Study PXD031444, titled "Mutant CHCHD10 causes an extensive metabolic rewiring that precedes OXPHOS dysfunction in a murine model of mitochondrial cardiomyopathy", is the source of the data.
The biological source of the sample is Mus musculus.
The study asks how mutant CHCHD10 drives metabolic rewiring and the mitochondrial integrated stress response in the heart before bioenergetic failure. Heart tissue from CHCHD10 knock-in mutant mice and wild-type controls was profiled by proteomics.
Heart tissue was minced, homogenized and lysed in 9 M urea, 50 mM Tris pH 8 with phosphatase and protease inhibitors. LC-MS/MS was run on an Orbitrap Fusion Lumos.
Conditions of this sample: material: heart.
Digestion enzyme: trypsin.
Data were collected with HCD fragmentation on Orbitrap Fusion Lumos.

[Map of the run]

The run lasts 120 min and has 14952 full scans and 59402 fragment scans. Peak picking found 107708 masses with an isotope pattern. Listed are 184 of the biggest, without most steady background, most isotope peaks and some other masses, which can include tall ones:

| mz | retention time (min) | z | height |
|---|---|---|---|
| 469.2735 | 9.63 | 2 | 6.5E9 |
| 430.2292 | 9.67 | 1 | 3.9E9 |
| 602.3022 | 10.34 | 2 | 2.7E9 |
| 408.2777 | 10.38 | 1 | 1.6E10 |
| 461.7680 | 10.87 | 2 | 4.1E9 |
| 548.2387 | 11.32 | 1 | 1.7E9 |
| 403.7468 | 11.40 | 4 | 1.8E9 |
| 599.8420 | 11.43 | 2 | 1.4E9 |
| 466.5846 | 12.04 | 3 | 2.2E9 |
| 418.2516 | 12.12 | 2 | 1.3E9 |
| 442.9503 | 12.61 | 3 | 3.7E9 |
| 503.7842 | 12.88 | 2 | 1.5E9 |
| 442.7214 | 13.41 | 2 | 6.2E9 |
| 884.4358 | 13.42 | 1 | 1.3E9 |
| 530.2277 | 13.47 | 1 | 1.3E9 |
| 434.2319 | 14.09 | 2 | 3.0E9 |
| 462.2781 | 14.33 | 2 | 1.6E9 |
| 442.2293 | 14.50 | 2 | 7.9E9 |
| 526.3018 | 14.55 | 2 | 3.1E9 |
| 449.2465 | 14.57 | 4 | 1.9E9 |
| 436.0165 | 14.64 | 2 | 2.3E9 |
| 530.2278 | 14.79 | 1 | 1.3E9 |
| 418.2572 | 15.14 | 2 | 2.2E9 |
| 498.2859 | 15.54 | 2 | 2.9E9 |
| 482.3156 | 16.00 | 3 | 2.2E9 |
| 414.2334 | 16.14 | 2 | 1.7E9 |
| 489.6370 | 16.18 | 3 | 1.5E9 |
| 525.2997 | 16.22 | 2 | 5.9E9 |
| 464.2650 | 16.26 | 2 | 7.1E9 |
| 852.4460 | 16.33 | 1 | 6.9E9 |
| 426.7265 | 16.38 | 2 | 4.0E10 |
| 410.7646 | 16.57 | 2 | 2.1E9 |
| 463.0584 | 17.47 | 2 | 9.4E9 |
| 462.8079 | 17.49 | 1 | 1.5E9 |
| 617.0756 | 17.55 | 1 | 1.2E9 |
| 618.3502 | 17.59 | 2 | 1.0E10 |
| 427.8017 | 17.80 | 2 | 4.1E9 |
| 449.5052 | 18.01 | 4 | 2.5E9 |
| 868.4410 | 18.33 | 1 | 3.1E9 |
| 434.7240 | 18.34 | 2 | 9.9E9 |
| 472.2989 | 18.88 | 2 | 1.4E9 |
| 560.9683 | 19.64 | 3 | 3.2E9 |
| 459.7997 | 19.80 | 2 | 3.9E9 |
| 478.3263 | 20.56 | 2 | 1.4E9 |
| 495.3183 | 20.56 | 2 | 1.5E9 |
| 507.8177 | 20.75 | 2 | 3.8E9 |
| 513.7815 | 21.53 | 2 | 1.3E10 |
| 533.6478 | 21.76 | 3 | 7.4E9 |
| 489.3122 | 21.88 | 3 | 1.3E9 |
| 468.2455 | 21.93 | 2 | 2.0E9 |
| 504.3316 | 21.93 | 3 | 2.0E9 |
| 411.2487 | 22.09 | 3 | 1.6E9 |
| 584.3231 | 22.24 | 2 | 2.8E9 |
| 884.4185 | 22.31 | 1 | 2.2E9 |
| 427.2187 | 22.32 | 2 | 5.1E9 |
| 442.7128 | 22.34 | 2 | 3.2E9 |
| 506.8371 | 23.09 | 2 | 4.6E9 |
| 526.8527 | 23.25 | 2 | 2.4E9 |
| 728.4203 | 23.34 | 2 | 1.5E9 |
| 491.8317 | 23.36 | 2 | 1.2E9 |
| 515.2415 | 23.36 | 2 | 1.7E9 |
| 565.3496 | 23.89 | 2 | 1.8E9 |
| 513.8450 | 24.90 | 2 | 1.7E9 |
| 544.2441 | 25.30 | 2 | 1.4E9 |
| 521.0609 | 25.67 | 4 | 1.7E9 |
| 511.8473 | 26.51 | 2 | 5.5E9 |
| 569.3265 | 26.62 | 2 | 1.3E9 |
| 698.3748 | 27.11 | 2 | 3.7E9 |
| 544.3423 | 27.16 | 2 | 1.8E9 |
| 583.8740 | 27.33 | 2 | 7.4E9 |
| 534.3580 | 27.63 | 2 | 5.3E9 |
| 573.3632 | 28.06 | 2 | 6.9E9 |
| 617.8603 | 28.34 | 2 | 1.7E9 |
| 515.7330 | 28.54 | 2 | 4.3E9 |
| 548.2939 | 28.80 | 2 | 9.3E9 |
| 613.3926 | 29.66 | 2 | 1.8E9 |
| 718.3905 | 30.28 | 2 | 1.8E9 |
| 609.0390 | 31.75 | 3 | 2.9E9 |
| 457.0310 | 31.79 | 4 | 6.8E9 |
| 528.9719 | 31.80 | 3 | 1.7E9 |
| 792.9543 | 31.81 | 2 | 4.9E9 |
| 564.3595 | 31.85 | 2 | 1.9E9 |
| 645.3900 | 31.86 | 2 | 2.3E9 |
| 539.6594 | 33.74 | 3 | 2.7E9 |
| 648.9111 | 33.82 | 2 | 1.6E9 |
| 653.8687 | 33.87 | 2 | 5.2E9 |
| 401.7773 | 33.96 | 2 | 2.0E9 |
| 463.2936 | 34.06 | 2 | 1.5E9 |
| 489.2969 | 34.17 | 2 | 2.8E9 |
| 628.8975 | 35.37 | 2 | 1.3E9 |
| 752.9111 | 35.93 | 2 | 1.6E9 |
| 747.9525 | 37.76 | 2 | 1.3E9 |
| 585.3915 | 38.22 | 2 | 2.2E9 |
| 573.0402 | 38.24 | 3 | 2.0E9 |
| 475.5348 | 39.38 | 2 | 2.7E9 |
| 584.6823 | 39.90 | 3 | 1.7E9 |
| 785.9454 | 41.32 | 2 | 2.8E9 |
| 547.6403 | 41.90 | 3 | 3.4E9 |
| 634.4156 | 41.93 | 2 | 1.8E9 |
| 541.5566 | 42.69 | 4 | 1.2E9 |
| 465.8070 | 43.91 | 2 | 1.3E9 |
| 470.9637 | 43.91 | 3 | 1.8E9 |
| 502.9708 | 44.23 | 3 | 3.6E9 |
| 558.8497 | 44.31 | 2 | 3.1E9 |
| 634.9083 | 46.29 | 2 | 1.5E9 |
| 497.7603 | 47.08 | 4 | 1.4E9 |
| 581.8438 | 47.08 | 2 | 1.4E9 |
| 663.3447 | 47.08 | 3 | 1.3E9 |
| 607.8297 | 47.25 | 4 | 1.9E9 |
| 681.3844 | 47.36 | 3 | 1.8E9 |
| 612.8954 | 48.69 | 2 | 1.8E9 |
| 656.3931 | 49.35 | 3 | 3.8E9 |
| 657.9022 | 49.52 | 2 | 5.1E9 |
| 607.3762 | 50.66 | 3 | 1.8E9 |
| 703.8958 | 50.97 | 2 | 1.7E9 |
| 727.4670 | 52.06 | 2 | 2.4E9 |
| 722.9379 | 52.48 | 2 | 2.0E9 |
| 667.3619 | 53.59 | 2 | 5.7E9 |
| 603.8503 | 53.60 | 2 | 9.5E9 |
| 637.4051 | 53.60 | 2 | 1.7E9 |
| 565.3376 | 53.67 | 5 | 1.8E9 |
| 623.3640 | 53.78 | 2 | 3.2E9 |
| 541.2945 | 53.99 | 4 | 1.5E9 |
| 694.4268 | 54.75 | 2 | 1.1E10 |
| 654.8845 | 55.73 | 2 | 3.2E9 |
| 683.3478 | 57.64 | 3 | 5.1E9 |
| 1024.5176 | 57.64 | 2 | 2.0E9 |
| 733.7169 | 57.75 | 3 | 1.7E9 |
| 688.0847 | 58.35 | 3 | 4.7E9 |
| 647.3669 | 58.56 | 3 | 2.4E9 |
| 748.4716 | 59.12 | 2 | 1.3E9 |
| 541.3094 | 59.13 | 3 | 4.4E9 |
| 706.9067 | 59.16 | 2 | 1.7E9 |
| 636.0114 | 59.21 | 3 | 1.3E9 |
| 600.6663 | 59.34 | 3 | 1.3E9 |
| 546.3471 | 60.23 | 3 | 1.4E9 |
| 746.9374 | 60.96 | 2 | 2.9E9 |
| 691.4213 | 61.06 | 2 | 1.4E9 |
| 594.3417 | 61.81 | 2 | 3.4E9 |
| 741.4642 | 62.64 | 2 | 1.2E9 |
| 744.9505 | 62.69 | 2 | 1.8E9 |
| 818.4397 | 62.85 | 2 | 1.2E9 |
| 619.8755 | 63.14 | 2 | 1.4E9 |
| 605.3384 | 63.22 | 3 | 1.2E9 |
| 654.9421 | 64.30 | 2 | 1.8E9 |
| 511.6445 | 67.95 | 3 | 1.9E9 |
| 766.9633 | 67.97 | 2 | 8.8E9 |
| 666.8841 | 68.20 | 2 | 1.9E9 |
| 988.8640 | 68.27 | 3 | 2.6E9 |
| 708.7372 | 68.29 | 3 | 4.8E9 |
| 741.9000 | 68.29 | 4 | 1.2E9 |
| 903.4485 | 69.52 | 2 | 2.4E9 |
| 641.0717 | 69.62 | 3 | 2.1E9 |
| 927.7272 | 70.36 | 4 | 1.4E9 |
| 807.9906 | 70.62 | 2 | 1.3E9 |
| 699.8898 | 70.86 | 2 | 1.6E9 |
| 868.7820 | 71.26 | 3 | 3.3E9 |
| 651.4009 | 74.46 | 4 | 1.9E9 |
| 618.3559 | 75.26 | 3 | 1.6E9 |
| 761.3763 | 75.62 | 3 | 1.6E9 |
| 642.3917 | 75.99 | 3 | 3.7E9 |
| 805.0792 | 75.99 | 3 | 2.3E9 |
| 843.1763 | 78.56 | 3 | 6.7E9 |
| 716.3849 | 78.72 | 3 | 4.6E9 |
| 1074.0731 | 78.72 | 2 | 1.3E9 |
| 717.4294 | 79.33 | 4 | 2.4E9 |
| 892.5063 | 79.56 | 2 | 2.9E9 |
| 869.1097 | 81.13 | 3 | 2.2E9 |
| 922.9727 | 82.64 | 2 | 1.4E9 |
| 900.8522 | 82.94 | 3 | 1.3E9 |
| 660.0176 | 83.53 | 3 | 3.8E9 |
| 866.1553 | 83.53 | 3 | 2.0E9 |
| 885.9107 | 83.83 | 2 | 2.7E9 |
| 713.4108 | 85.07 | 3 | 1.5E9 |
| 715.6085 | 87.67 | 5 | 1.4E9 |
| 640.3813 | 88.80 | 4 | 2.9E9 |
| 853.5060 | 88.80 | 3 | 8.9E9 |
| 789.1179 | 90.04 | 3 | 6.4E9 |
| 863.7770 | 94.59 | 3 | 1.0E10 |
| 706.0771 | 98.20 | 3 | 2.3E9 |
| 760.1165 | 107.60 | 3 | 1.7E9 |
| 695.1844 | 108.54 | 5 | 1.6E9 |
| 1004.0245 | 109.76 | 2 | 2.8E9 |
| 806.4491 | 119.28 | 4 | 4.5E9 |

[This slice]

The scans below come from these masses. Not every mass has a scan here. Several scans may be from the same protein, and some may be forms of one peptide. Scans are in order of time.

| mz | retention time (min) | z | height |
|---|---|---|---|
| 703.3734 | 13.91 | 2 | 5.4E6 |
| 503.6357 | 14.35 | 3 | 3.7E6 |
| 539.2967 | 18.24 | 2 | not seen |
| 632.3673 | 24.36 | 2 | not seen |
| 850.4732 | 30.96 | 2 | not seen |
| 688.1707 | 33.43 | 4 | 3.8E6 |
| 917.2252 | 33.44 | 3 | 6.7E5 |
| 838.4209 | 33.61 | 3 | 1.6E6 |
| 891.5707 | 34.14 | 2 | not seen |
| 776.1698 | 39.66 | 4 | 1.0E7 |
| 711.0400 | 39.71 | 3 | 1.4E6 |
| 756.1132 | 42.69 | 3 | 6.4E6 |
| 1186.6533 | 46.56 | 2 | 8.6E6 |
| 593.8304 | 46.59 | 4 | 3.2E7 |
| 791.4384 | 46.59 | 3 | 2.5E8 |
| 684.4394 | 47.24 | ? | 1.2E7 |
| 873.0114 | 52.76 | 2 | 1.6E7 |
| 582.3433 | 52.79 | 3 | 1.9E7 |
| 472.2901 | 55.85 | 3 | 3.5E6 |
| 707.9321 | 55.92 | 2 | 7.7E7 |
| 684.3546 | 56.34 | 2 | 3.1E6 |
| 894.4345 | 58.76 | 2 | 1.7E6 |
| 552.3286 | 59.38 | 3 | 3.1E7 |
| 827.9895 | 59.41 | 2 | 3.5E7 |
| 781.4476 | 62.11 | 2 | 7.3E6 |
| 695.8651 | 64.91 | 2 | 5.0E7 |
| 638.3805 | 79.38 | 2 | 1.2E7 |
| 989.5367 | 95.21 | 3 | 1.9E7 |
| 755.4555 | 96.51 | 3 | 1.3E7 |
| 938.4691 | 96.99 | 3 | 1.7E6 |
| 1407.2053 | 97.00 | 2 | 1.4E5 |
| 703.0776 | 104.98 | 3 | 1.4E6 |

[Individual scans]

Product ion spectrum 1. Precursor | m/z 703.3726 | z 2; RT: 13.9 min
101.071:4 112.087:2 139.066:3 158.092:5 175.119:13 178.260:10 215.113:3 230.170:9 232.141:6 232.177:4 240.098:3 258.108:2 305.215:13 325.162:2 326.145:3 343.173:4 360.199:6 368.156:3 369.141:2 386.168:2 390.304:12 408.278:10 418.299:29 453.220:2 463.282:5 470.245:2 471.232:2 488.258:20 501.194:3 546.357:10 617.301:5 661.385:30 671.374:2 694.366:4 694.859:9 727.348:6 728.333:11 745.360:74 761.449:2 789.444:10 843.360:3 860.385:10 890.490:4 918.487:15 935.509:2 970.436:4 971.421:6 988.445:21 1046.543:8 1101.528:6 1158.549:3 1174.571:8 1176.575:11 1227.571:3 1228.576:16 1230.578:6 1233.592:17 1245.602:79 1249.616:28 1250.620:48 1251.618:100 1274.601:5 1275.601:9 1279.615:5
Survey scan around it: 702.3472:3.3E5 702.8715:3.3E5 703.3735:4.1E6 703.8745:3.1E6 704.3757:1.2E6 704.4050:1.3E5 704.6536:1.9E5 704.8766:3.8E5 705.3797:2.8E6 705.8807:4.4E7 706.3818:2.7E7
Candidates, best first:
1. [+304.2071]-IQN[+0.9840]QEQQGR [99%]
Protein: Titin (Ttn, A2ASS6)
What each peak is: 175.119 = y1, 232.141 = y2, 360.199 = y3, 488.258 = y4, 617.301 = y5, 745.360 = y6, 860.385 = y7, 988.445 = y8, 418.299 = b1, 546.357 = b2, 661.385 = b3, 789.444 = b4, 918.487 = b5, 1046.543 = b6, 158.092 = y1-NH3, 215.113 = y2-NH3, 343.173 = y3-NH3, 470.245 = y4-H2O, 471.232 = y4-NH3, 727.348 = y6-H2O, 728.333 = y6-NH3, 843.360 = y7-NH3, 970.436 = y8-H2O, 971.421 = y8-NH3, 390.304 = a1, 761.449 = a4, 890.490 = a5, 694.366 = prec-H2O^2, 694.859 = prec-NH3^2, 240.098 = internal QE-H2O, 258.108 = internal QE, 368.156 = internal QEQ-H2O, 386.168 = internal QEQ, 501.194 = internal QN[+0.9840]QE, 101.071 = Imm-Q, 112.087 = Imm-R-NH3, 305.215 = whole tag

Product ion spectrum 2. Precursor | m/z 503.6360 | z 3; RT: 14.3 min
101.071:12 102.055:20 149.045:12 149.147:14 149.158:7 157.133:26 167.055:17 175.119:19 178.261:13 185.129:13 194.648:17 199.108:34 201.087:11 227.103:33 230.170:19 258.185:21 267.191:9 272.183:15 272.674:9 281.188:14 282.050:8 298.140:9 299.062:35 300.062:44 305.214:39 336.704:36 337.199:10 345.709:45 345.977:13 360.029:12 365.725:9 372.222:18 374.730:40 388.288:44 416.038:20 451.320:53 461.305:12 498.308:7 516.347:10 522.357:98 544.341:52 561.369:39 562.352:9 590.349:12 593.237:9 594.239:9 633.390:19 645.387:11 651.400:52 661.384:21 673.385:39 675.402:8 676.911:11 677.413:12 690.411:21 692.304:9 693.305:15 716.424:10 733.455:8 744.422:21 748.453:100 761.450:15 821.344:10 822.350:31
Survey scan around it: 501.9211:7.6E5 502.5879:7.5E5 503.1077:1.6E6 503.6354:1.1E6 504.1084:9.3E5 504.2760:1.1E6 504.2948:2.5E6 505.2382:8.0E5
Candidates, best first:
1. QK[+304.2071]EAPEAK[+304.2071] [99%]
Protein: Nucleolin (Ncl, P09405)
What each peak is: 451.320 = y1, 522.357 = y2, 651.400 = y3, 748.453 = y4, 374.730 = y4^2, 561.369 = b2, 281.188 = b2^2, 690.411 = b3, 345.709 = b3^2, 761.450 = b4, 633.390 = y3-H2O, 365.725 = y4-H2O^2, 544.341 = b2-NH3, 272.183 = b2-H2O^2, 272.674 = b2-NH3^2, 673.385 = b3-NH3, 336.704 = b3-H2O^2, 337.199 = b3-NH3^2, 744.422 = b4-NH3, 372.222 = b4-H2O^2, 101.071 = a1, 733.455 = a4, 199.108 = internal PE-CO, 201.087 = internal EA, 227.103 = internal PE, 298.140 = internal EAP, 562.352 = internal K[+304.2071]E, 102.055 = Imm-E, 305.214 = whole tag

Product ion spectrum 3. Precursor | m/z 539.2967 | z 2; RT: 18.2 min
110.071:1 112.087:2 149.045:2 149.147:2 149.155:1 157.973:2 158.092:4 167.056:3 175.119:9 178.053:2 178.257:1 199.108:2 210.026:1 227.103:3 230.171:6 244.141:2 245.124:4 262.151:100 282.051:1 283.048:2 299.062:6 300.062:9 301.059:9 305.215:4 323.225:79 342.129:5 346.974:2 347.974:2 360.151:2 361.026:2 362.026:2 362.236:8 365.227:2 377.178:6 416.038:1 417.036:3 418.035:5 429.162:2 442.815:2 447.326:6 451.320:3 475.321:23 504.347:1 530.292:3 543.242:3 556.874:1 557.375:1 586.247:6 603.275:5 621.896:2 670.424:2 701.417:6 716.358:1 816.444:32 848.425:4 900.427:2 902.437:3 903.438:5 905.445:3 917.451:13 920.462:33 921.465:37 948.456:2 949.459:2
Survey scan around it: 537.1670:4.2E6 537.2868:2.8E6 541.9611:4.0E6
Candidates, best first:
1. [+304.2071]-GLPEDSR [98%]
Protein: KICSTOR complex protein kaptin (Kptn, Q8VCX6) (or a close relative)
What each peak is: 175.119 = y1, 262.151 = y2, 377.178 = y3, 603.275 = y5, 716.358 = y6, 362.236 = b1, 475.321 = b2, 701.417 = b4, 816.444 = b5, 158.092 = y1-NH3, 244.141 = y2-H2O, 245.124 = y2-NH3, 360.151 = y3-NH3, 586.247 = y5-NH3, 447.326 = a2, 530.292 = prec-H2O^2, 199.108 = internal PE-CO, 227.103 = internal PE, 342.129 = internal PED, 429.162 = internal PEDS, 112.087 = Imm-R-NH3, 305.215 = whole tag

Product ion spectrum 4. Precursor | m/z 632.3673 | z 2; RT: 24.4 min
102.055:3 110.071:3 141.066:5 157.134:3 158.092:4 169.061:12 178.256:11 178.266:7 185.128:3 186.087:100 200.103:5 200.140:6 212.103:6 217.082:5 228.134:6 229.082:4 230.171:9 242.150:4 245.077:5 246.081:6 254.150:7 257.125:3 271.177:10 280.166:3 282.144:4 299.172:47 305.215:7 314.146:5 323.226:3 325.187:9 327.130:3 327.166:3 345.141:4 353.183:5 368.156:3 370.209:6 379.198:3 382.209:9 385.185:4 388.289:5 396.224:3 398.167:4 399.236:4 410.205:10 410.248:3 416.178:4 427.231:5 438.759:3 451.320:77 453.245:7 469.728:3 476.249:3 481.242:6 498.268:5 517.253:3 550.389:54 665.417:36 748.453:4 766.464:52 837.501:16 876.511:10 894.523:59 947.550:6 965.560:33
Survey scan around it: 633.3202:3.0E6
Candidates, best first:
1. ANIAGATDVK[+304.2071] [99%]
Protein: Titin (Ttn, A2ASS6)
What each peak is: 451.320 = y1, 550.389 = y2, 665.417 = y3, 766.464 = y4, 837.501 = y5, 894.523 = y6, 965.560 = y7, 186.087 = b2, 299.172 = b3, 370.209 = b4, 427.231 = b5, 498.268 = b6, 748.453 = y4-H2O, 410.248 = y5-H2O^2, 876.511 = y6-H2O, 438.759 = y6-H2O^2, 947.550 = y7-H2O, 169.061 = b2-NH3, 282.144 = b3-NH3, 353.183 = b4-NH3, 410.205 = b5-NH3, 481.242 = b6-NH3, 158.092 = a2, 271.177 = a3, 399.236 = a5, 157.134 = internal IA-CO, 185.128 = internal IA, 200.103 = internal AGA, 200.140 = internal NI-CO, 217.082 = internal TD, 228.134 = internal NI, 242.150 = internal IAG, 345.141 = internal GATD, 305.215 = whole tag

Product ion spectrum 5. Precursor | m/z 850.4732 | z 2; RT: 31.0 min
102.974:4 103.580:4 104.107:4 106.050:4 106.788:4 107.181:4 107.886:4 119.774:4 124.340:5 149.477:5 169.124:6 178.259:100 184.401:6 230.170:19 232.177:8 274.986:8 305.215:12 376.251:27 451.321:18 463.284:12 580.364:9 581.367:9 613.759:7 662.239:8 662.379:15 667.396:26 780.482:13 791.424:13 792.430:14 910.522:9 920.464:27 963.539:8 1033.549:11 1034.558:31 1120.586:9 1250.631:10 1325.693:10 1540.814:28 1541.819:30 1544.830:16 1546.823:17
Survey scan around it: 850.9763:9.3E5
Candidates, best first:
1. [+304.2071]-ASAQEEISQ[+0.9840]K[+304.2071] [99%]
Protein: Titin (Ttn, A2ASS6)
What each peak is: 451.321 = y1, 580.364 = y2, 667.396 = y3, 780.482 = y4, 376.251 = b1, 463.284 = b2, 662.379 = b4, 791.424 = b5, 920.464 = b6, 1033.549 = b7, 1120.586 = b8, 305.215 = whole tag

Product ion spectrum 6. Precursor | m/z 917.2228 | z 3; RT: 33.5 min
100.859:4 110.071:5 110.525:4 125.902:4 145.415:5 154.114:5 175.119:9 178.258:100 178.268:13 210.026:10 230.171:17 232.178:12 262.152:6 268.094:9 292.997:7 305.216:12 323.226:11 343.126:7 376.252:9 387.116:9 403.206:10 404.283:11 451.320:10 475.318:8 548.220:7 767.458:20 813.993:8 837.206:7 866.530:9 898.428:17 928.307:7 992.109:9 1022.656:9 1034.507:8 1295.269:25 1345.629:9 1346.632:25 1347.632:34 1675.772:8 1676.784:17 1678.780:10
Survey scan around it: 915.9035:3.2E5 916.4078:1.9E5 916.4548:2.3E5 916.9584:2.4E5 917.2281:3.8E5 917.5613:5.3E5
Candidates, best first:
1. [+304.2071]-AVK[+304.2071]DTEAQK[+304.2071]VSTQK[+304.2071] [99%]
Protein: Titin (Ttn, A2ASS6)
What each peak is: 451.320 = y1, 767.458 = y4, 866.530 = y5, 813.993 = y9^2, 376.252 = b1, 475.318 = b2, 1022.656 = b4, 992.109 = b10^2, 305.216 = whole tag

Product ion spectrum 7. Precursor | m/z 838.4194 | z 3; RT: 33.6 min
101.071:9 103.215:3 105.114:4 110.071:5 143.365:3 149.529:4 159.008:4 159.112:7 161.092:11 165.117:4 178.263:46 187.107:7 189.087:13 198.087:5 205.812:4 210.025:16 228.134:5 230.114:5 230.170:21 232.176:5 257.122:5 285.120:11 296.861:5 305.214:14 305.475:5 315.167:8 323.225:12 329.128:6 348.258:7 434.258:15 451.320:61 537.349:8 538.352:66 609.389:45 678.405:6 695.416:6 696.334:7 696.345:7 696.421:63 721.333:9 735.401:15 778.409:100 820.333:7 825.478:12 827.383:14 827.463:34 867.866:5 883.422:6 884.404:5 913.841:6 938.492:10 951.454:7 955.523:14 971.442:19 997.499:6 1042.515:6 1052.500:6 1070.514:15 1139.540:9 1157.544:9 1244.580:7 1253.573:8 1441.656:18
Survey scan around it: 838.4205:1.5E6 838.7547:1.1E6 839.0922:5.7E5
Candidates, best first:
1. TSSDVSLHGSVSSQSVQMSASK[+304.2071] [99%]
Protein: Titin (Ttn, A2ASS6)
What each peak is: 451.320 = y1, 538.352 = y2, 609.389 = y3, 696.421 = y4, 827.463 = y5, 955.523 = y6, 189.087 = b2, 827.383 = b8, 884.404 = b9, 971.442 = b10, 1070.514 = b11, 1157.544 = b12, 1244.580 = b13, 678.405 = y4-H2O, 938.492 = y6-NH3, 1052.500 = b11-H2O, 1139.540 = b12-H2O, 1441.656 = b15-H2O, 721.333 = b15-H2O^2, 161.092 = a2, 1042.515 = a11, 159.112 = internal VS-CO, 187.107 = internal VS, 228.134 = internal VQ, 315.167 = internal QSV, 101.071 = Imm-Q, 110.071 = Imm-H, 305.214 = whole tag

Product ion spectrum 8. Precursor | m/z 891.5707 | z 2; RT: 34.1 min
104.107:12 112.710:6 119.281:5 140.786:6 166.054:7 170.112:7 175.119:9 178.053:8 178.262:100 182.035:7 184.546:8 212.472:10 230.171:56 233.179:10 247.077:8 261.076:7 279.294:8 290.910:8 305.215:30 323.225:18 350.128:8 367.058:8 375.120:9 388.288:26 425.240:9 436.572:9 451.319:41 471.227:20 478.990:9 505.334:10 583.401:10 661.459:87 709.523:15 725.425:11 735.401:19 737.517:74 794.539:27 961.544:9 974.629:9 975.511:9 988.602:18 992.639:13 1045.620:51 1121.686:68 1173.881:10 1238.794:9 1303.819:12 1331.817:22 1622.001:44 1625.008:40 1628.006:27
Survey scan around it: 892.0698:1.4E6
Candidates, best first:
1. [+304.2071]-K[+304.2071]GPTEPLK[+304.2071] [95%]
Protein: Pyridoxal phosphate homeostasis protein (Plpbp, Q9Z2Y8)
What each peak is: 451.319 = y1, 661.459 = y3, 988.602 = y6, 1045.620 = y7, 737.517 = b1, 794.539 = b2, 992.639 = b4, 1121.686 = b5, 1331.817 = b7, 974.629 = b4-H2O, 709.523 = a1, 1303.819 = a7, 305.215 = whole tag

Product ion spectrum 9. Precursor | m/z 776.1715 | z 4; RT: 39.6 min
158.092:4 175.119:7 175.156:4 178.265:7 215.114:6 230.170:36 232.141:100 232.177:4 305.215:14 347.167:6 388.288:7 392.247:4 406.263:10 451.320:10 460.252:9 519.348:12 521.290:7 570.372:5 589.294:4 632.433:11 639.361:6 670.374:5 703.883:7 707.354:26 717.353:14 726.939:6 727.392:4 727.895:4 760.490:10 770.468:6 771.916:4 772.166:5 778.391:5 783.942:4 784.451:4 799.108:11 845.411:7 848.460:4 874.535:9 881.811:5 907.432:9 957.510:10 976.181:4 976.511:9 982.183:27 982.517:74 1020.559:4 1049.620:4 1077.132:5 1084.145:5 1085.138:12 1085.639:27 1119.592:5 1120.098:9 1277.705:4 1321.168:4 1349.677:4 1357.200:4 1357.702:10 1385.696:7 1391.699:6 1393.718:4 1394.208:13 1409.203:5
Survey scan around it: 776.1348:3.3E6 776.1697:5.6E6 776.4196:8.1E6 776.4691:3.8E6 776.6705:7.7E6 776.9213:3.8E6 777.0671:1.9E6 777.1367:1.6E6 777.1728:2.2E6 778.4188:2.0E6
Candidates, best first:
1. [+304.2071]-SEADAEK[+304.2071]NLEEK[+304.2071]QGAEIDGR [99%]
Protein: Nucleolin (Ncl, P09405)
What each peak is: 175.119 = y1, 232.141 = y2, 347.167 = y3, 460.252 = y4, 589.294 = y5, 717.353 = y7, 845.411 = y8, 1277.705 = y9, 639.361 = y9^2, 703.883 = y10^2, 799.108 = y16^3, 392.247 = b1, 521.290 = b2, 707.354 = b4, 778.391 = b5, 907.432 = b6, 670.374 = b7^2, 727.392 = b8^2, 783.942 = b9^2, 848.460 = b10^2, 957.510 = b18^3, 976.511 = b19^3, 158.092 = y1-NH3, 215.114 = y2-NH3, 771.916 = prec-NH3^4, 305.215 = whole tag, 727.895 = b8^2 M+1, 772.166 = prec-NH3^4 M+1, 784.451 = b9^2 M+1

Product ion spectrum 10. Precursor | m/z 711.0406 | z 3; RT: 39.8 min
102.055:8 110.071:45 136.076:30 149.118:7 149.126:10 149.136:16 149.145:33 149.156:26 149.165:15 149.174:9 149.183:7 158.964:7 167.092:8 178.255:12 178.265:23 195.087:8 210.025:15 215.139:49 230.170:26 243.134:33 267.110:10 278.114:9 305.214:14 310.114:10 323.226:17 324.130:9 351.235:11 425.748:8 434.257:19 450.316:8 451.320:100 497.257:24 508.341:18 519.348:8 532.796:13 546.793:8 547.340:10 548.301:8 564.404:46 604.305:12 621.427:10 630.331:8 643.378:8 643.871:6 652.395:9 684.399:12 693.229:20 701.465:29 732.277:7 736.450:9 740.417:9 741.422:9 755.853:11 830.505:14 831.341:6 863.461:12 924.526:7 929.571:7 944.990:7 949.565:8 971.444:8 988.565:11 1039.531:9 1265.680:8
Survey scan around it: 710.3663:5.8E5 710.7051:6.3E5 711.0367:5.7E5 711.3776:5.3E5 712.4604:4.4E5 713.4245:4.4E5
Candidates, best first:
1. [+304.2071]-EIHGHDVDGMDLGK[+304.2071] [99%]
Protein: Myozenin-2 (Myoz2, Q9JJW5)
What each peak is: 451.320 = y1, 508.341 = y2, 621.427 = y3, 736.450 = y4, 1039.531 = y7, 434.257 = b1, 547.340 = b2, 684.399 = b3, 741.422 = b4, 497.257 = b6^2, 546.793 = b7^2, 604.305 = b8^2, 755.853 = b11^2, 519.348 = a2, 310.114 = internal GHD, 102.055 = Imm-E, 110.071 = Imm-H, 305.214 = whole tag

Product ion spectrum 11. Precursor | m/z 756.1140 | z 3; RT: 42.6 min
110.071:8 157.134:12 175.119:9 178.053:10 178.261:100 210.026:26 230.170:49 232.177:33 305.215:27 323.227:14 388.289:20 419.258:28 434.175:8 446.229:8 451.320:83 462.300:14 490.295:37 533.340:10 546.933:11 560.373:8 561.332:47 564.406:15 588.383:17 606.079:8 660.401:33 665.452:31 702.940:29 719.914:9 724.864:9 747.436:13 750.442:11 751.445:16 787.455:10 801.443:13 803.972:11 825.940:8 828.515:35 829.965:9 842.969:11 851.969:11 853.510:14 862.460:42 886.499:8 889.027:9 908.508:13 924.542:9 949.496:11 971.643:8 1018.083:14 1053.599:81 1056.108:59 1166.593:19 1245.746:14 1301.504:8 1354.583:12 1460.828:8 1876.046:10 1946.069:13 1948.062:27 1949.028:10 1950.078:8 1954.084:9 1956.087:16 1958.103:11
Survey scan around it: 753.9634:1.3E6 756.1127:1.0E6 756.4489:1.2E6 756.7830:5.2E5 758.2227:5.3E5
Candidates, best first:
1. [+304.2071]-NAAVSDSGK[+304.2071]YTIK[+304.2071] [99%]
Protein: Titin (Ttn, A2ASS6)
What each peak is: 451.320 = y1, 564.406 = y2, 665.452 = y3, 828.515 = y4, 702.940 = y7^2, 803.972 = y9^2, 853.510 = y10^2, 889.027 = y11^2, 924.542 = y12^2, 419.258 = b1, 490.295 = b2, 561.332 = b3, 660.401 = b4, 747.436 = b5, 862.460 = b6, 949.496 = b7, 719.914 = b9^2, 801.443 = b10^2, 851.969 = b11^2, 908.508 = b12^2, 751.445 = y8-H2O^2, 842.969 = b11-H2O^2, 462.300 = a2, 533.340 = a3, 750.442 = prec-NH3^3, 305.215 = whole tag

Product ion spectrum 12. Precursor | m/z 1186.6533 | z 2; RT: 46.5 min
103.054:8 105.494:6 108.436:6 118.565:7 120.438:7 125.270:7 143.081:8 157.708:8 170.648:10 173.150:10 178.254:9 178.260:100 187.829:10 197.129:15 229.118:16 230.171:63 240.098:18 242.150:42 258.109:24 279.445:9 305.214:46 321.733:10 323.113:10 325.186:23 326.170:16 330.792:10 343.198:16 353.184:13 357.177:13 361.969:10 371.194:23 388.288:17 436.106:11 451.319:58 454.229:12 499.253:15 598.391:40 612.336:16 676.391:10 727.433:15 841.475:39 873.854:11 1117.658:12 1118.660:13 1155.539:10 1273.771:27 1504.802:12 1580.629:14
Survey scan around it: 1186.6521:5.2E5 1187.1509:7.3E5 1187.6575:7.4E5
Candidates, best first:
1. AAVEQLTEEQK[+304.2071]NEFK[+304.2071] [99%]
Protein: Troponin C, slow skeletal and cardiac muscles (Tnnc1, P19123)
What each peak is: 451.319 = y1, 598.391 = y2, 727.433 = y3, 841.475 = y4, 1273.771 = y5, 143.081 = b2, 242.150 = b3, 371.194 = b4, 499.253 = b5, 612.336 = b6, 353.184 = b4-H2O, 343.198 = a4, 357.177 = internal VEQ, 305.214 = whole tag

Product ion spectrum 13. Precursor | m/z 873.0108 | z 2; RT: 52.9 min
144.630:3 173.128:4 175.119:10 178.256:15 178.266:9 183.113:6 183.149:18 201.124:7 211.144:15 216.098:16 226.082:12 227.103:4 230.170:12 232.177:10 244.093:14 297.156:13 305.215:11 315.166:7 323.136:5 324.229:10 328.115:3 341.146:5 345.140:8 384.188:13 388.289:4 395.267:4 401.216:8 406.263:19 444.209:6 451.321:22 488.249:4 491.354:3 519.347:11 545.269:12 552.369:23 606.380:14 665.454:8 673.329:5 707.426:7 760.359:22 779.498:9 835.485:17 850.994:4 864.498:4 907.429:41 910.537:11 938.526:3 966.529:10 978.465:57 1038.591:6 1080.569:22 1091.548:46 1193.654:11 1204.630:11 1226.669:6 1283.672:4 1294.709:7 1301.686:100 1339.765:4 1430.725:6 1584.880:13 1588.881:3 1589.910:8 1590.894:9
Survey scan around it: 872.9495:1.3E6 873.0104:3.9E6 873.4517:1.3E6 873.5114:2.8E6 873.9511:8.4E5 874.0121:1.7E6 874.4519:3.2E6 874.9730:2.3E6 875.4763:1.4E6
Candidates, best first:
1. [+304.2071]-TLSTQMNITK[+304.2071] [99%]
Protein: Titin (Ttn, A2ASS6)
What each peak is: 451.321 = y1, 552.369 = y2, 665.454 = y3, 779.498 = y4, 910.537 = y5, 1038.591 = y6, 1226.669 = y8, 1339.765 = y9, 406.263 = b1, 519.347 = b2, 606.380 = b3, 707.426 = b4, 835.485 = b5, 966.529 = b6, 1080.569 = b7, 1193.654 = b8, 1294.709 = b9, 491.354 = a2, 938.526 = a6, 864.498 = prec-NH3^2, 305.215 = whole tag

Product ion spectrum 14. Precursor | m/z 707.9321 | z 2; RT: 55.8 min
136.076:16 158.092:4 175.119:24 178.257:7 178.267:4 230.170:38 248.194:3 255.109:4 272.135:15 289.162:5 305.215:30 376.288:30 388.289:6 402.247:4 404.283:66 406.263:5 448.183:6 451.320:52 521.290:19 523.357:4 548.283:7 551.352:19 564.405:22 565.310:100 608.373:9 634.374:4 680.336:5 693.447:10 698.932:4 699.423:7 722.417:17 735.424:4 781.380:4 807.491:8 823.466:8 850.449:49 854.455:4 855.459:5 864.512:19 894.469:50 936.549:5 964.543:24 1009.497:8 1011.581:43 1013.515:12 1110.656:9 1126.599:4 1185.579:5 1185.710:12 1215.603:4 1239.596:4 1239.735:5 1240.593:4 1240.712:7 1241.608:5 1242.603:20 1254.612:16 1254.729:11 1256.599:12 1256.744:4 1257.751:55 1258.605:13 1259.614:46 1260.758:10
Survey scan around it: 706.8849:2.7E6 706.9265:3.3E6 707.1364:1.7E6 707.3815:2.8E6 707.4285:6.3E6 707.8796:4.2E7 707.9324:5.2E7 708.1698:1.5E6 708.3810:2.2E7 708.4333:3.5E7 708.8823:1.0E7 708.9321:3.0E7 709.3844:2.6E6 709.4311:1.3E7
Candidates, best first:
1. [+304.2071]-VFGNEIK[+304.2071] [99%]
Protein: Nucleolin (Ncl, P09405)
What each peak is: 451.320 = y1, 564.405 = y2, 693.447 = y3, 807.491 = y4, 864.512 = y5, 1011.581 = y6, 404.283 = b1, 551.352 = b2, 608.373 = b3, 722.417 = b4, 964.543 = b6, 376.288 = a1, 523.357 = a2, 936.549 = a6, 698.932 = prec-H2O^2, 699.423 = prec-NH3^2, 448.183 = internal FGNE, 305.215 = whole tag
Likely interfering peptide: [+304.2071]-TDLTDYLNR (2+), giving 175.119 = y1, 289.162 = y2, 402.247 = y3, 521.290 = b2, 565.310 = y4, 634.374 = b3, 680.336 = y5, 735.424 = b4, 781.380 = y6, 850.449 = b5, 894.469 = y7, 1009.497 = y8, 1013.515 = b6, 1126.599 = b7

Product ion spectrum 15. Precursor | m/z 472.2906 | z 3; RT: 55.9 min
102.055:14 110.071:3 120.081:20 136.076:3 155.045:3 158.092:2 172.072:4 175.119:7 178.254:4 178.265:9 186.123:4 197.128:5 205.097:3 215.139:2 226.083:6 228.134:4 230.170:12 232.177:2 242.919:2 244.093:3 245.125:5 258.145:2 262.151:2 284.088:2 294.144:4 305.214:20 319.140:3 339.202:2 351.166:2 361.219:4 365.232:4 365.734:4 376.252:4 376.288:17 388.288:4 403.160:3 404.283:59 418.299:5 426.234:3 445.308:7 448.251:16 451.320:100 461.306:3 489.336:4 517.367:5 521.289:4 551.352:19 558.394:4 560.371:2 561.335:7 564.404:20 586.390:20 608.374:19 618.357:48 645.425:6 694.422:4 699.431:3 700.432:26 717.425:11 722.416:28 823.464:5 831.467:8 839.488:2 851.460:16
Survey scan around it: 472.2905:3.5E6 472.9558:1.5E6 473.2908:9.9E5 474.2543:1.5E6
The same neutral mass as scan 14, in a different charge state and at about the same time. Recurring here: scan 14's b1, b2, b3, b4, y1 and y2.
Candidates, best first:
1. [+304.2071]-VFGNEIK[+304.2071] [98%]
Protein: Nucleolin (Ncl, P09405)
What each peak is: 451.320 = y1, 564.404 = y2, 404.283 = b1, 551.352 = b2, 608.374 = b3, 722.416 = b4, 851.460 = b5, 376.288 = a1, 694.422 = a4, 823.464 = a5, 172.072 = internal GN, 205.097 = internal FG, 226.083 = internal NE-H2O, 244.093 = internal NE, 319.140 = internal FGN, 102.055 = Imm-E, 120.081 = Imm-F, 305.214 = whole tag

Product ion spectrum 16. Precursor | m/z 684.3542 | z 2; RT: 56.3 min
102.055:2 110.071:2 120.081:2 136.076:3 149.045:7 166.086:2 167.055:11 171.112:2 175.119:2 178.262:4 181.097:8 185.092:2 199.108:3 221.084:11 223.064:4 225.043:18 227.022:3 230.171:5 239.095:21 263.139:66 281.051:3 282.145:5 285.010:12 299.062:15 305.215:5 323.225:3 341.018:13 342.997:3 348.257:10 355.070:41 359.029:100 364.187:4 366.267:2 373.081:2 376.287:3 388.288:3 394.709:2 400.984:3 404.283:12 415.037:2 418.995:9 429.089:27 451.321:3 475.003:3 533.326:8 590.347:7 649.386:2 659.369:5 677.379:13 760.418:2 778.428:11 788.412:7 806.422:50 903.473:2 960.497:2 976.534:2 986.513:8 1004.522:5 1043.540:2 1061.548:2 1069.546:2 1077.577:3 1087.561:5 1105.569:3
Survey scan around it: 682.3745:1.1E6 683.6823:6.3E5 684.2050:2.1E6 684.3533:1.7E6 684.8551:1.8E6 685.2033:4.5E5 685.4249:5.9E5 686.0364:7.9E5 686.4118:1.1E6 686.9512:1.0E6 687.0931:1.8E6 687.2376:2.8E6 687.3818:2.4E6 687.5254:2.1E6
Candidates, best first:
1. [+304.2071]-VEGSEPTTPF [99%]
Protein: Nucleolin (Ncl, P09405)
What each peak is: 166.086 = y1, 263.139 = y2, 364.187 = y3, 404.283 = b1, 533.326 = b2, 590.347 = b3, 677.379 = b4, 806.422 = b5, 903.473 = b6, 1004.522 = b7, 1105.569 = b8, 659.369 = b4-H2O, 788.412 = b5-H2O, 986.513 = b7-H2O, 1087.561 = b8-H2O, 376.287 = a1, 649.386 = a4, 778.428 = a5, 976.534 = a7, 1077.577 = a8, 102.055 = Imm-E, 120.081 = Imm-F, 305.215 = whole tag

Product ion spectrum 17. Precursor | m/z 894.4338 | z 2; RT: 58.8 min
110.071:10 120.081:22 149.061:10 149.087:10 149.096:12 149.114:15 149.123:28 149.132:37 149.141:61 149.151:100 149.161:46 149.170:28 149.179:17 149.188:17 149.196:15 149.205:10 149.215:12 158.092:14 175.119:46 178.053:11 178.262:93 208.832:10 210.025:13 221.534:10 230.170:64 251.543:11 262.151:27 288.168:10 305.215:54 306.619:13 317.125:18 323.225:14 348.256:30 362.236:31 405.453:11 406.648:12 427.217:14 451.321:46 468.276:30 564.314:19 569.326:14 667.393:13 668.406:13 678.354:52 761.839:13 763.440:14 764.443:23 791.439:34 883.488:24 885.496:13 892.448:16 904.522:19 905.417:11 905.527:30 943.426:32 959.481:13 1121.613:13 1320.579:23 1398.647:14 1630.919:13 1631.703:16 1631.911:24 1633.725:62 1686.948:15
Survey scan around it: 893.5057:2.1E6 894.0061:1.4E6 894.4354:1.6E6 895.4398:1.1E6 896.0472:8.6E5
Candidates, best first:
1. [+304.2071]-YTFENFQYESR [90%]
Protein: Myozenin-2 (Myoz2, Q9JJW5)
What each peak is: 175.119 = y1, 262.151 = y2, 943.426 = y7, 1320.579 = y10, 468.276 = b1, 569.326 = b2, 959.481 = b5, 158.092 = y1-NH3, 120.081 = Imm-F, 305.215 = whole tag

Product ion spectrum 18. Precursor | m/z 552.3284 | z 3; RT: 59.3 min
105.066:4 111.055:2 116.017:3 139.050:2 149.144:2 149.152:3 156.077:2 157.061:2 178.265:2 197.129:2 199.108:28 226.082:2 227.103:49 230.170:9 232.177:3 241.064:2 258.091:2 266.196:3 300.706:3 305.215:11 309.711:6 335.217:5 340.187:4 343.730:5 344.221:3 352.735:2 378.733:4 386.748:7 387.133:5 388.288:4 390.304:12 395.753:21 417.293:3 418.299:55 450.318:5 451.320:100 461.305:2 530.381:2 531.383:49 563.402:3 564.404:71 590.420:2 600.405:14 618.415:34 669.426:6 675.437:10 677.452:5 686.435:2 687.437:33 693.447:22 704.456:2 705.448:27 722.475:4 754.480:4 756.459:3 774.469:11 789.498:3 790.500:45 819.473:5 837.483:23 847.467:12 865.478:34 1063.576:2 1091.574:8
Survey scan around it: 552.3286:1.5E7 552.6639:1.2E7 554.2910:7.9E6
Candidates, best first:
1. [+304.2071]-ILSSC[+57.0215]PEIK[+304.2071] [99%]
Protein: Pyridoxal phosphate homeostasis protein (Plpbp, Q9Z2Y8)
What each peak is: 451.320 = y1, 564.404 = y2, 693.447 = y3, 790.500 = y4, 395.753 = y4^2, 418.299 = b1, 531.383 = b2, 618.415 = b3, 705.448 = b4, 865.478 = b5, 1091.574 = b7, 675.437 = y3-H2O, 386.748 = y4-H2O^2, 600.405 = b3-H2O, 687.437 = b4-H2O, 847.467 = b5-H2O, 390.304 = a1, 590.420 = a3, 677.452 = a4, 837.483 = a5, 1063.576 = a7, 199.108 = internal PE-CO, 227.103 = internal PE, 258.091 = internal C[+57.0215]P, 340.187 = internal PEI, 387.133 = internal C[+57.0215]PE, 305.215 = whole tag

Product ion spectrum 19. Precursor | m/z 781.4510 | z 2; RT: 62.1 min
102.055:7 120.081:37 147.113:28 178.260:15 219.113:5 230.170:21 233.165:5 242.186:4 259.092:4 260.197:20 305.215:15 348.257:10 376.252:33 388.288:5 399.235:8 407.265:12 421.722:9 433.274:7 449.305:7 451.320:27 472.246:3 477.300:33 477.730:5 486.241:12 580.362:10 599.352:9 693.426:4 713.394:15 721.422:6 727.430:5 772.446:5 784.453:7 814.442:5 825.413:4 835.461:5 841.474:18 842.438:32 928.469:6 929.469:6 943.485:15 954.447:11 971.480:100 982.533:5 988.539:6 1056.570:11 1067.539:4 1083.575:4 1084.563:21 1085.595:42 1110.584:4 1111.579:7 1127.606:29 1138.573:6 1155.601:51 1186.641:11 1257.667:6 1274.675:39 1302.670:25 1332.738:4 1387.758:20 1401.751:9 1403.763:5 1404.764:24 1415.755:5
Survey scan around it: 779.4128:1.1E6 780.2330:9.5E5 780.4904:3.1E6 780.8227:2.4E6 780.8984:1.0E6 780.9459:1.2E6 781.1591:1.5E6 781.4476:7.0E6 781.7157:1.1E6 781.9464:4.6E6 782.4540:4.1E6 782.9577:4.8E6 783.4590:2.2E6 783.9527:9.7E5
Candidates, best first:
1. [+304.2071]-ATPFGGFEK[+304.2071] [99%]
Protein: Myozenin-2 (Myoz2, Q9JJW5)
What each peak is: 451.320 = y1, 580.362 = y2, 727.430 = y3, 784.453 = y4, 841.474 = y5, 988.539 = y6, 1085.595 = y7, 1186.641 = y8, 376.252 = b1, 477.300 = b2, 721.422 = b4, 835.461 = b6, 982.533 = b7, 1111.579 = b8, 348.257 = a1, 449.305 = a2, 693.426 = a4, 1083.575 = a8, 772.446 = prec-H2O^2, 102.055 = Imm-E, 120.081 = Imm-F, 305.215 = whole tag

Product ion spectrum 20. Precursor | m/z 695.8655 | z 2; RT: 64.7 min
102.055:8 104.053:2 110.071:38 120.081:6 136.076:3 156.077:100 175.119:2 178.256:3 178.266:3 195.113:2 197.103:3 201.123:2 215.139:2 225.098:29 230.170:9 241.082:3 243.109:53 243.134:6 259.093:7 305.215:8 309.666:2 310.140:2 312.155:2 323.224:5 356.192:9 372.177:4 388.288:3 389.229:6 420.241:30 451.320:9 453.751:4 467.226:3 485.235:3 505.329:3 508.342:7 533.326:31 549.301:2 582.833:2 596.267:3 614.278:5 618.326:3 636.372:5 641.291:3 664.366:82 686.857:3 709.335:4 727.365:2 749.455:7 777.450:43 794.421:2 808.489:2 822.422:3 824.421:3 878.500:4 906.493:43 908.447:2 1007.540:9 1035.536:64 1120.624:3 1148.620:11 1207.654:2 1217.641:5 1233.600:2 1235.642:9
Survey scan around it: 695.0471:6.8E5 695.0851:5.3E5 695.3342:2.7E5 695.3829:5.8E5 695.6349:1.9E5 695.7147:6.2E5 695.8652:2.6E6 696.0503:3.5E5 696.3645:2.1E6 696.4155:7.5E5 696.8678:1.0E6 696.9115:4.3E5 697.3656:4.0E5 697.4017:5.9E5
Candidates, best first:
1. [+304.2071]-DIMIEELSH [99%]
Protein: Myozenin-2 (Myoz2, Q9JJW5)
What each peak is: 156.077 = y1, 243.109 = y2, 356.192 = y3, 485.235 = y4, 614.278 = y5, 727.365 = y6, 420.241 = b1, 533.326 = b2, 664.366 = b3, 777.450 = b4, 906.493 = b5, 1035.536 = b6, 1148.620 = b7, 1235.642 = b8, 225.098 = y2-H2O, 467.226 = y4-H2O, 596.267 = y5-H2O, 1217.641 = b8-H2O, 505.329 = a2, 636.372 = a3, 749.455 = a4, 878.500 = a5, 1007.540 = a6, 1120.624 = a7, 1207.654 = a8, 686.857 = prec-H2O^2, 201.123 = internal LS, 215.139 = internal IE-CO, 241.082 = internal EE-H2O, 243.134 = internal IE, 259.093 = internal EE, 372.177 = internal IEE, 102.055 = Imm-E, 104.053 = Imm-M, 110.071 = Imm-H, 305.215 = whole tag

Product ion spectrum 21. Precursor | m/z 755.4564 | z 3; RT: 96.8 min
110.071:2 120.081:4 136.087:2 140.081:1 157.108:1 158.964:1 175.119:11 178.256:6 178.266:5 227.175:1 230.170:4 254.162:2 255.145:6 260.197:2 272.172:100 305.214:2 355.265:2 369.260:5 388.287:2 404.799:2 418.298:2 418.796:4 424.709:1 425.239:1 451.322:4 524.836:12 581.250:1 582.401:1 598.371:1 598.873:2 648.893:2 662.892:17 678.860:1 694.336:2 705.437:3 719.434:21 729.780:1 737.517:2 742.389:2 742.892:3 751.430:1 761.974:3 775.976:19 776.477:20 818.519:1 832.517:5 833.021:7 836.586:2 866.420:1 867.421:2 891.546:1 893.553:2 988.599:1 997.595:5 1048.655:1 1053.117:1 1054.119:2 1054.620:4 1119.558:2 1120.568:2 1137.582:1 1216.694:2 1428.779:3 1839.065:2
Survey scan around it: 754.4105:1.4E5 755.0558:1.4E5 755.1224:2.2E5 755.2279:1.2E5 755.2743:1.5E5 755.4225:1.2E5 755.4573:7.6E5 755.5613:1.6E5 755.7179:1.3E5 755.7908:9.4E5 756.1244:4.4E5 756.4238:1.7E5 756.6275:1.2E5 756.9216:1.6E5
Candidates, best first:
1. [+304.2071]-K[+304.2071]VPDFELLLLTDPR [99%]
Protein: Myozenin-2 (Myoz2, Q9JJW5)
What each peak is: 175.119 = y1, 272.172 = y2, 1216.694 = y10, 1428.779 = y12, 737.517 = b1, 369.260 = b1^2, 836.586 = b2, 418.796 = b2^2, 1048.655 = b4, 524.836 = b4^2, 598.371 = b5^2, 662.892 = b6^2, 719.434 = b7^2, 775.976 = b8^2, 832.517 = b9^2, 157.108 = y1-H2O, 254.162 = y2-H2O, 255.145 = y2-NH3, 227.175 = internal LL, 120.081 = Imm-F, 305.214 = whole tag, 598.873 = b5^2 M+1, 776.477 = b8^2 M+1, 833.021 = b9^2 M+1

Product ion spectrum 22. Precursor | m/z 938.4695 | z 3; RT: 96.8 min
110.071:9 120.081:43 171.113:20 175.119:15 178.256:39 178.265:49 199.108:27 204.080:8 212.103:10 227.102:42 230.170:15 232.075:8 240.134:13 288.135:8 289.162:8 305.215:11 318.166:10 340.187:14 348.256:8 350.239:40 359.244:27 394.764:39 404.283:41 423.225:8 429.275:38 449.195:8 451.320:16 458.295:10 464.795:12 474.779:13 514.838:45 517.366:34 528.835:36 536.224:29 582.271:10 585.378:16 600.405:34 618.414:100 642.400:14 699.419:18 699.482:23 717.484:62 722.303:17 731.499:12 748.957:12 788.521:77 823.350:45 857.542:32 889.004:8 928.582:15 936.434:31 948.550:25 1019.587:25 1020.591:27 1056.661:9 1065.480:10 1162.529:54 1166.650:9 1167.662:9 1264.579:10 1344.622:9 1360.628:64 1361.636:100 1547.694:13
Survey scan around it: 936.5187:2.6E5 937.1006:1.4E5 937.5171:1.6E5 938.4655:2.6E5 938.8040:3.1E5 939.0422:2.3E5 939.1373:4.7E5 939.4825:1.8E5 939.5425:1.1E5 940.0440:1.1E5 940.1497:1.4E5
Candidates, best first:
1. [+304.2071]-VLTVAC[+57.0215]AFTGEPTPEITWSC[+57.0215]GGR [99%]
Protein: Titin (Ttn, A2ASS6)
What each peak is: 175.119 = y1, 289.162 = y3, 449.195 = y4, 536.224 = y5, 722.303 = y6, 823.350 = y7, 936.434 = y8, 1065.480 = y9, 1162.529 = y10, 1360.628 = y12, 404.283 = b1, 517.366 = b2, 618.414 = b3, 717.484 = b4, 788.521 = b5, 948.550 = b6, 1019.587 = b7, 1166.650 = b8, 600.405 = b3-H2O, 171.113 = internal VA, 199.108 = internal PT, 204.080 = internal AC[+57.0215]-CO, 227.102 = internal EP, 232.075 = internal AC[+57.0215], 288.135 = internal TW, 340.187 = internal PEI, 120.081 = Imm-F, 305.215 = whole tag, 1020.591 = b7 M+1, 1167.662 = b8 M+1, 1361.636 = y12 M+1

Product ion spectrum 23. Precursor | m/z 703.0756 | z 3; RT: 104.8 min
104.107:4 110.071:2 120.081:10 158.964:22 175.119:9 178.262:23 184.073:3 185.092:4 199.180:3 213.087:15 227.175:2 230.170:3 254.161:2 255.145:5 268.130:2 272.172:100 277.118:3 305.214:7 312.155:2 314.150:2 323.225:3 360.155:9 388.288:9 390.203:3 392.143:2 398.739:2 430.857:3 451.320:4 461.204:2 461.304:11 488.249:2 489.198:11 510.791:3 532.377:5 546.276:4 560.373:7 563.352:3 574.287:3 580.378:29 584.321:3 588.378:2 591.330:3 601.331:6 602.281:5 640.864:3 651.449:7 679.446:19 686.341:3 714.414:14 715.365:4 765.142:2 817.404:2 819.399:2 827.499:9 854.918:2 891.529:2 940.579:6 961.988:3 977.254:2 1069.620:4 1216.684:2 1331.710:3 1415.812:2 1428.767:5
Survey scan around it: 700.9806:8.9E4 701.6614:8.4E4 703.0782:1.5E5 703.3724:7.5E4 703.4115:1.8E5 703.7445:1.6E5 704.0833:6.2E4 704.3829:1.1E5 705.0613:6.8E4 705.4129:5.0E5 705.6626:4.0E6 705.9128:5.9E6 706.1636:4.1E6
Compared with scan 21, the neutral mass is about 157.14 Da lighter. The peaks in common include that scan's y1, y2, y10 and y12. Moved by the same mass, divided by the ion's charge: scan 21's b1 to 580.378 (b2 here), b2 to 679.446 (b3 here), b4 to 891.529 (b5 here), b6^2 to 584.321 (b7^2 here), b7^2 to 640.864 (b8^2 here).
Candidates, best first:
1. FK[+304.2071]VPDFELLLLTDPR [99%]
Protein: Myozenin-2 (Myoz2, Q9JJW5)
What each peak is: 175.119 = y1, 272.172 = y2, 488.249 = y4, 601.331 = y5, 714.414 = y6, 827.499 = y7, 940.579 = y8, 1069.620 = y9, 1216.684 = y10, 1331.710 = y11, 1428.767 = y12, 580.378 = b2, 679.446 = b3, 891.529 = b5, 584.321 = b7^2, 640.864 = b8^2, 254.161 = y2-H2O, 255.145 = y2-NH3, 563.352 = b2-NH3, 510.791 = b6-H2O^2, 651.449 = a3, 185.092 = internal PD-CO, 199.180 = internal LL-CO, 213.087 = internal PD, 227.175 = internal LL, 277.118 = internal FE, 312.155 = internal VPD, 360.155 = internal PDF, 390.203 = internal FEL, 392.143 = internal DFE, 489.198 = internal PDFE, 532.377 = internal K[+304.2071]V, 602.281 = internal PDFEL, 715.365 = internal PDFELL, 120.081 = Imm-F, 305.214 = whole tag

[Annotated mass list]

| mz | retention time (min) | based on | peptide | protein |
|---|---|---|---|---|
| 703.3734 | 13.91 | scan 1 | [+304.2071]-IQN[+0.9840]QEQQGR | Ttn |
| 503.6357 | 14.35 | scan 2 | QK[+304.2071]EAPEAK[+304.2071] | Ncl |
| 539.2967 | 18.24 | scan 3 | [+304.2071]-GLPEDSR | Kptn (or a close relative) |
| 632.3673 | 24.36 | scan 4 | ANIAGATDVK[+304.2071] | Ttn |
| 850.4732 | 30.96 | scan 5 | [+304.2071]-ASAQEEISQ[+0.9840]K[+304.2071] | Ttn |
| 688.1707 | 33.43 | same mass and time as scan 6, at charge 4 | [+304.2071]-AVK[+304.2071]DTEAQK[+304.2071]VSTQK[+304.2071] | Ttn |
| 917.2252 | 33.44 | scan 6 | [+304.2071]-AVK[+304.2071]DTEAQK[+304.2071]VSTQK[+304.2071] | Ttn |
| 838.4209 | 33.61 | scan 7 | TSSDVSLHGSVSSQSVQMSASK[+304.2071] | Ttn |
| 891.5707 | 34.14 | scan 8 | [+304.2071]-K[+304.2071]GPTEPLK[+304.2071] | Plpbp |
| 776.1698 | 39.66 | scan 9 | [+304.2071]-SEADAEK[+304.2071]NLEEK[+304.2071]QGAEIDGR | Ncl |
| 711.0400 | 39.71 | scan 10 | [+304.2071]-EIHGHDVDGMDLGK[+304.2071] | Myoz2 |
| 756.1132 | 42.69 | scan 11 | [+304.2071]-NAAVSDSGK[+304.2071]YTIK[+304.2071] | Ttn |
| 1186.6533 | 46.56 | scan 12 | AAVEQLTEEQK[+304.2071]NEFK[+304.2071] | Tnnc1 |
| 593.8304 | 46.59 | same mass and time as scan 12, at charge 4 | AAVEQLTEEQK[+304.2071]NEFK[+304.2071] | Tnnc1 |
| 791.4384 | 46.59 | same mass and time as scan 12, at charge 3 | AAVEQLTEEQK[+304.2071]NEFK[+304.2071] | Tnnc1 |
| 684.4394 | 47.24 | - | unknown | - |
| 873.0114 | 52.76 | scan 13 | [+304.2071]-TLSTQMNITK[+304.2071] | Ttn |
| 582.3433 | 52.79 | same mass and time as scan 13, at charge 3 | [+304.2071]-TLSTQMNITK[+304.2071] | Ttn |
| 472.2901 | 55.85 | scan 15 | [+304.2071]-VFGNEIK[+304.2071] | Ncl |
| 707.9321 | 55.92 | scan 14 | [+304.2071]-VFGNEIK[+304.2071] | Ncl |
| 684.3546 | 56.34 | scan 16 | [+304.2071]-VEGSEPTTPF | Ncl |
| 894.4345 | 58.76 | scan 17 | [+304.2071]-YTFENFQYESR | Myoz2 |
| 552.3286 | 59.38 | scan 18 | [+304.2071]-ILSSC[+57.0215]PEIK[+304.2071] | Plpbp |
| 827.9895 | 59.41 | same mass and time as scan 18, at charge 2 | [+304.2071]-ILSSC[+57.0215]PEIK[+304.2071] | Plpbp |
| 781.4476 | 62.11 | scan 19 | [+304.2071]-ATPFGGFEK[+304.2071] | Myoz2 |
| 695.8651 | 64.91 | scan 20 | [+304.2071]-DIMIEELSH | Myoz2 |
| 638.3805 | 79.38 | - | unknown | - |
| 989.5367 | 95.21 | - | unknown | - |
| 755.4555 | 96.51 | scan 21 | [+304.2071]-K[+304.2071]VPDFELLLLTDPR | Myoz2 |
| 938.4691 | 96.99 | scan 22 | [+304.2071]-VLTVAC[+57.0215]AFTGEPTPEITWSC[+57.0215]GGR | Ttn |
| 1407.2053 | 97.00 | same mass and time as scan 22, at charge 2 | [+304.2071]-VLTVAC[+57.0215]AFTGEPTPEITWSC[+57.0215]GGR | Ttn |
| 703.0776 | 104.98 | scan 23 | FK[+304.2071]VPDFELLLLTDPR | Myoz2 |

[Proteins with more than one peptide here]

- Scans 1, 4, 5, 6, 7, 11, 13 and 22: 8 peptides of Titin (Ttn, A2ASS6). These scans cover residues 34732-34745, 34755-34764, 34832-34841, 34849-34858, 34984-34996, 35027-35048, 35134-35156 and 35158-35166 of its 35213 residues.
- Scans 2, 9, 14, 15 and 16: 4 peptides of Nucleolin (Ncl, P09405). These scans cover residues 289-296, 300-309, 373-379 and 440-459 of its 707 residues.
- Scans 8 and 18: 2 peptides of Pyridoxal phosphate homeostasis protein (Plpbp, Q9Z2Y8). These scans cover residues 82-90 and 133-140 of its 274 residues.
- Scans 10, 17, 19, 20, 21 and 23: 6 peptides of Myozenin-2 (Myoz2, Q9JJW5). These scans cover residues 21-34, 41-49, 68-78, 189-197 and 204-218 of its 264 residues.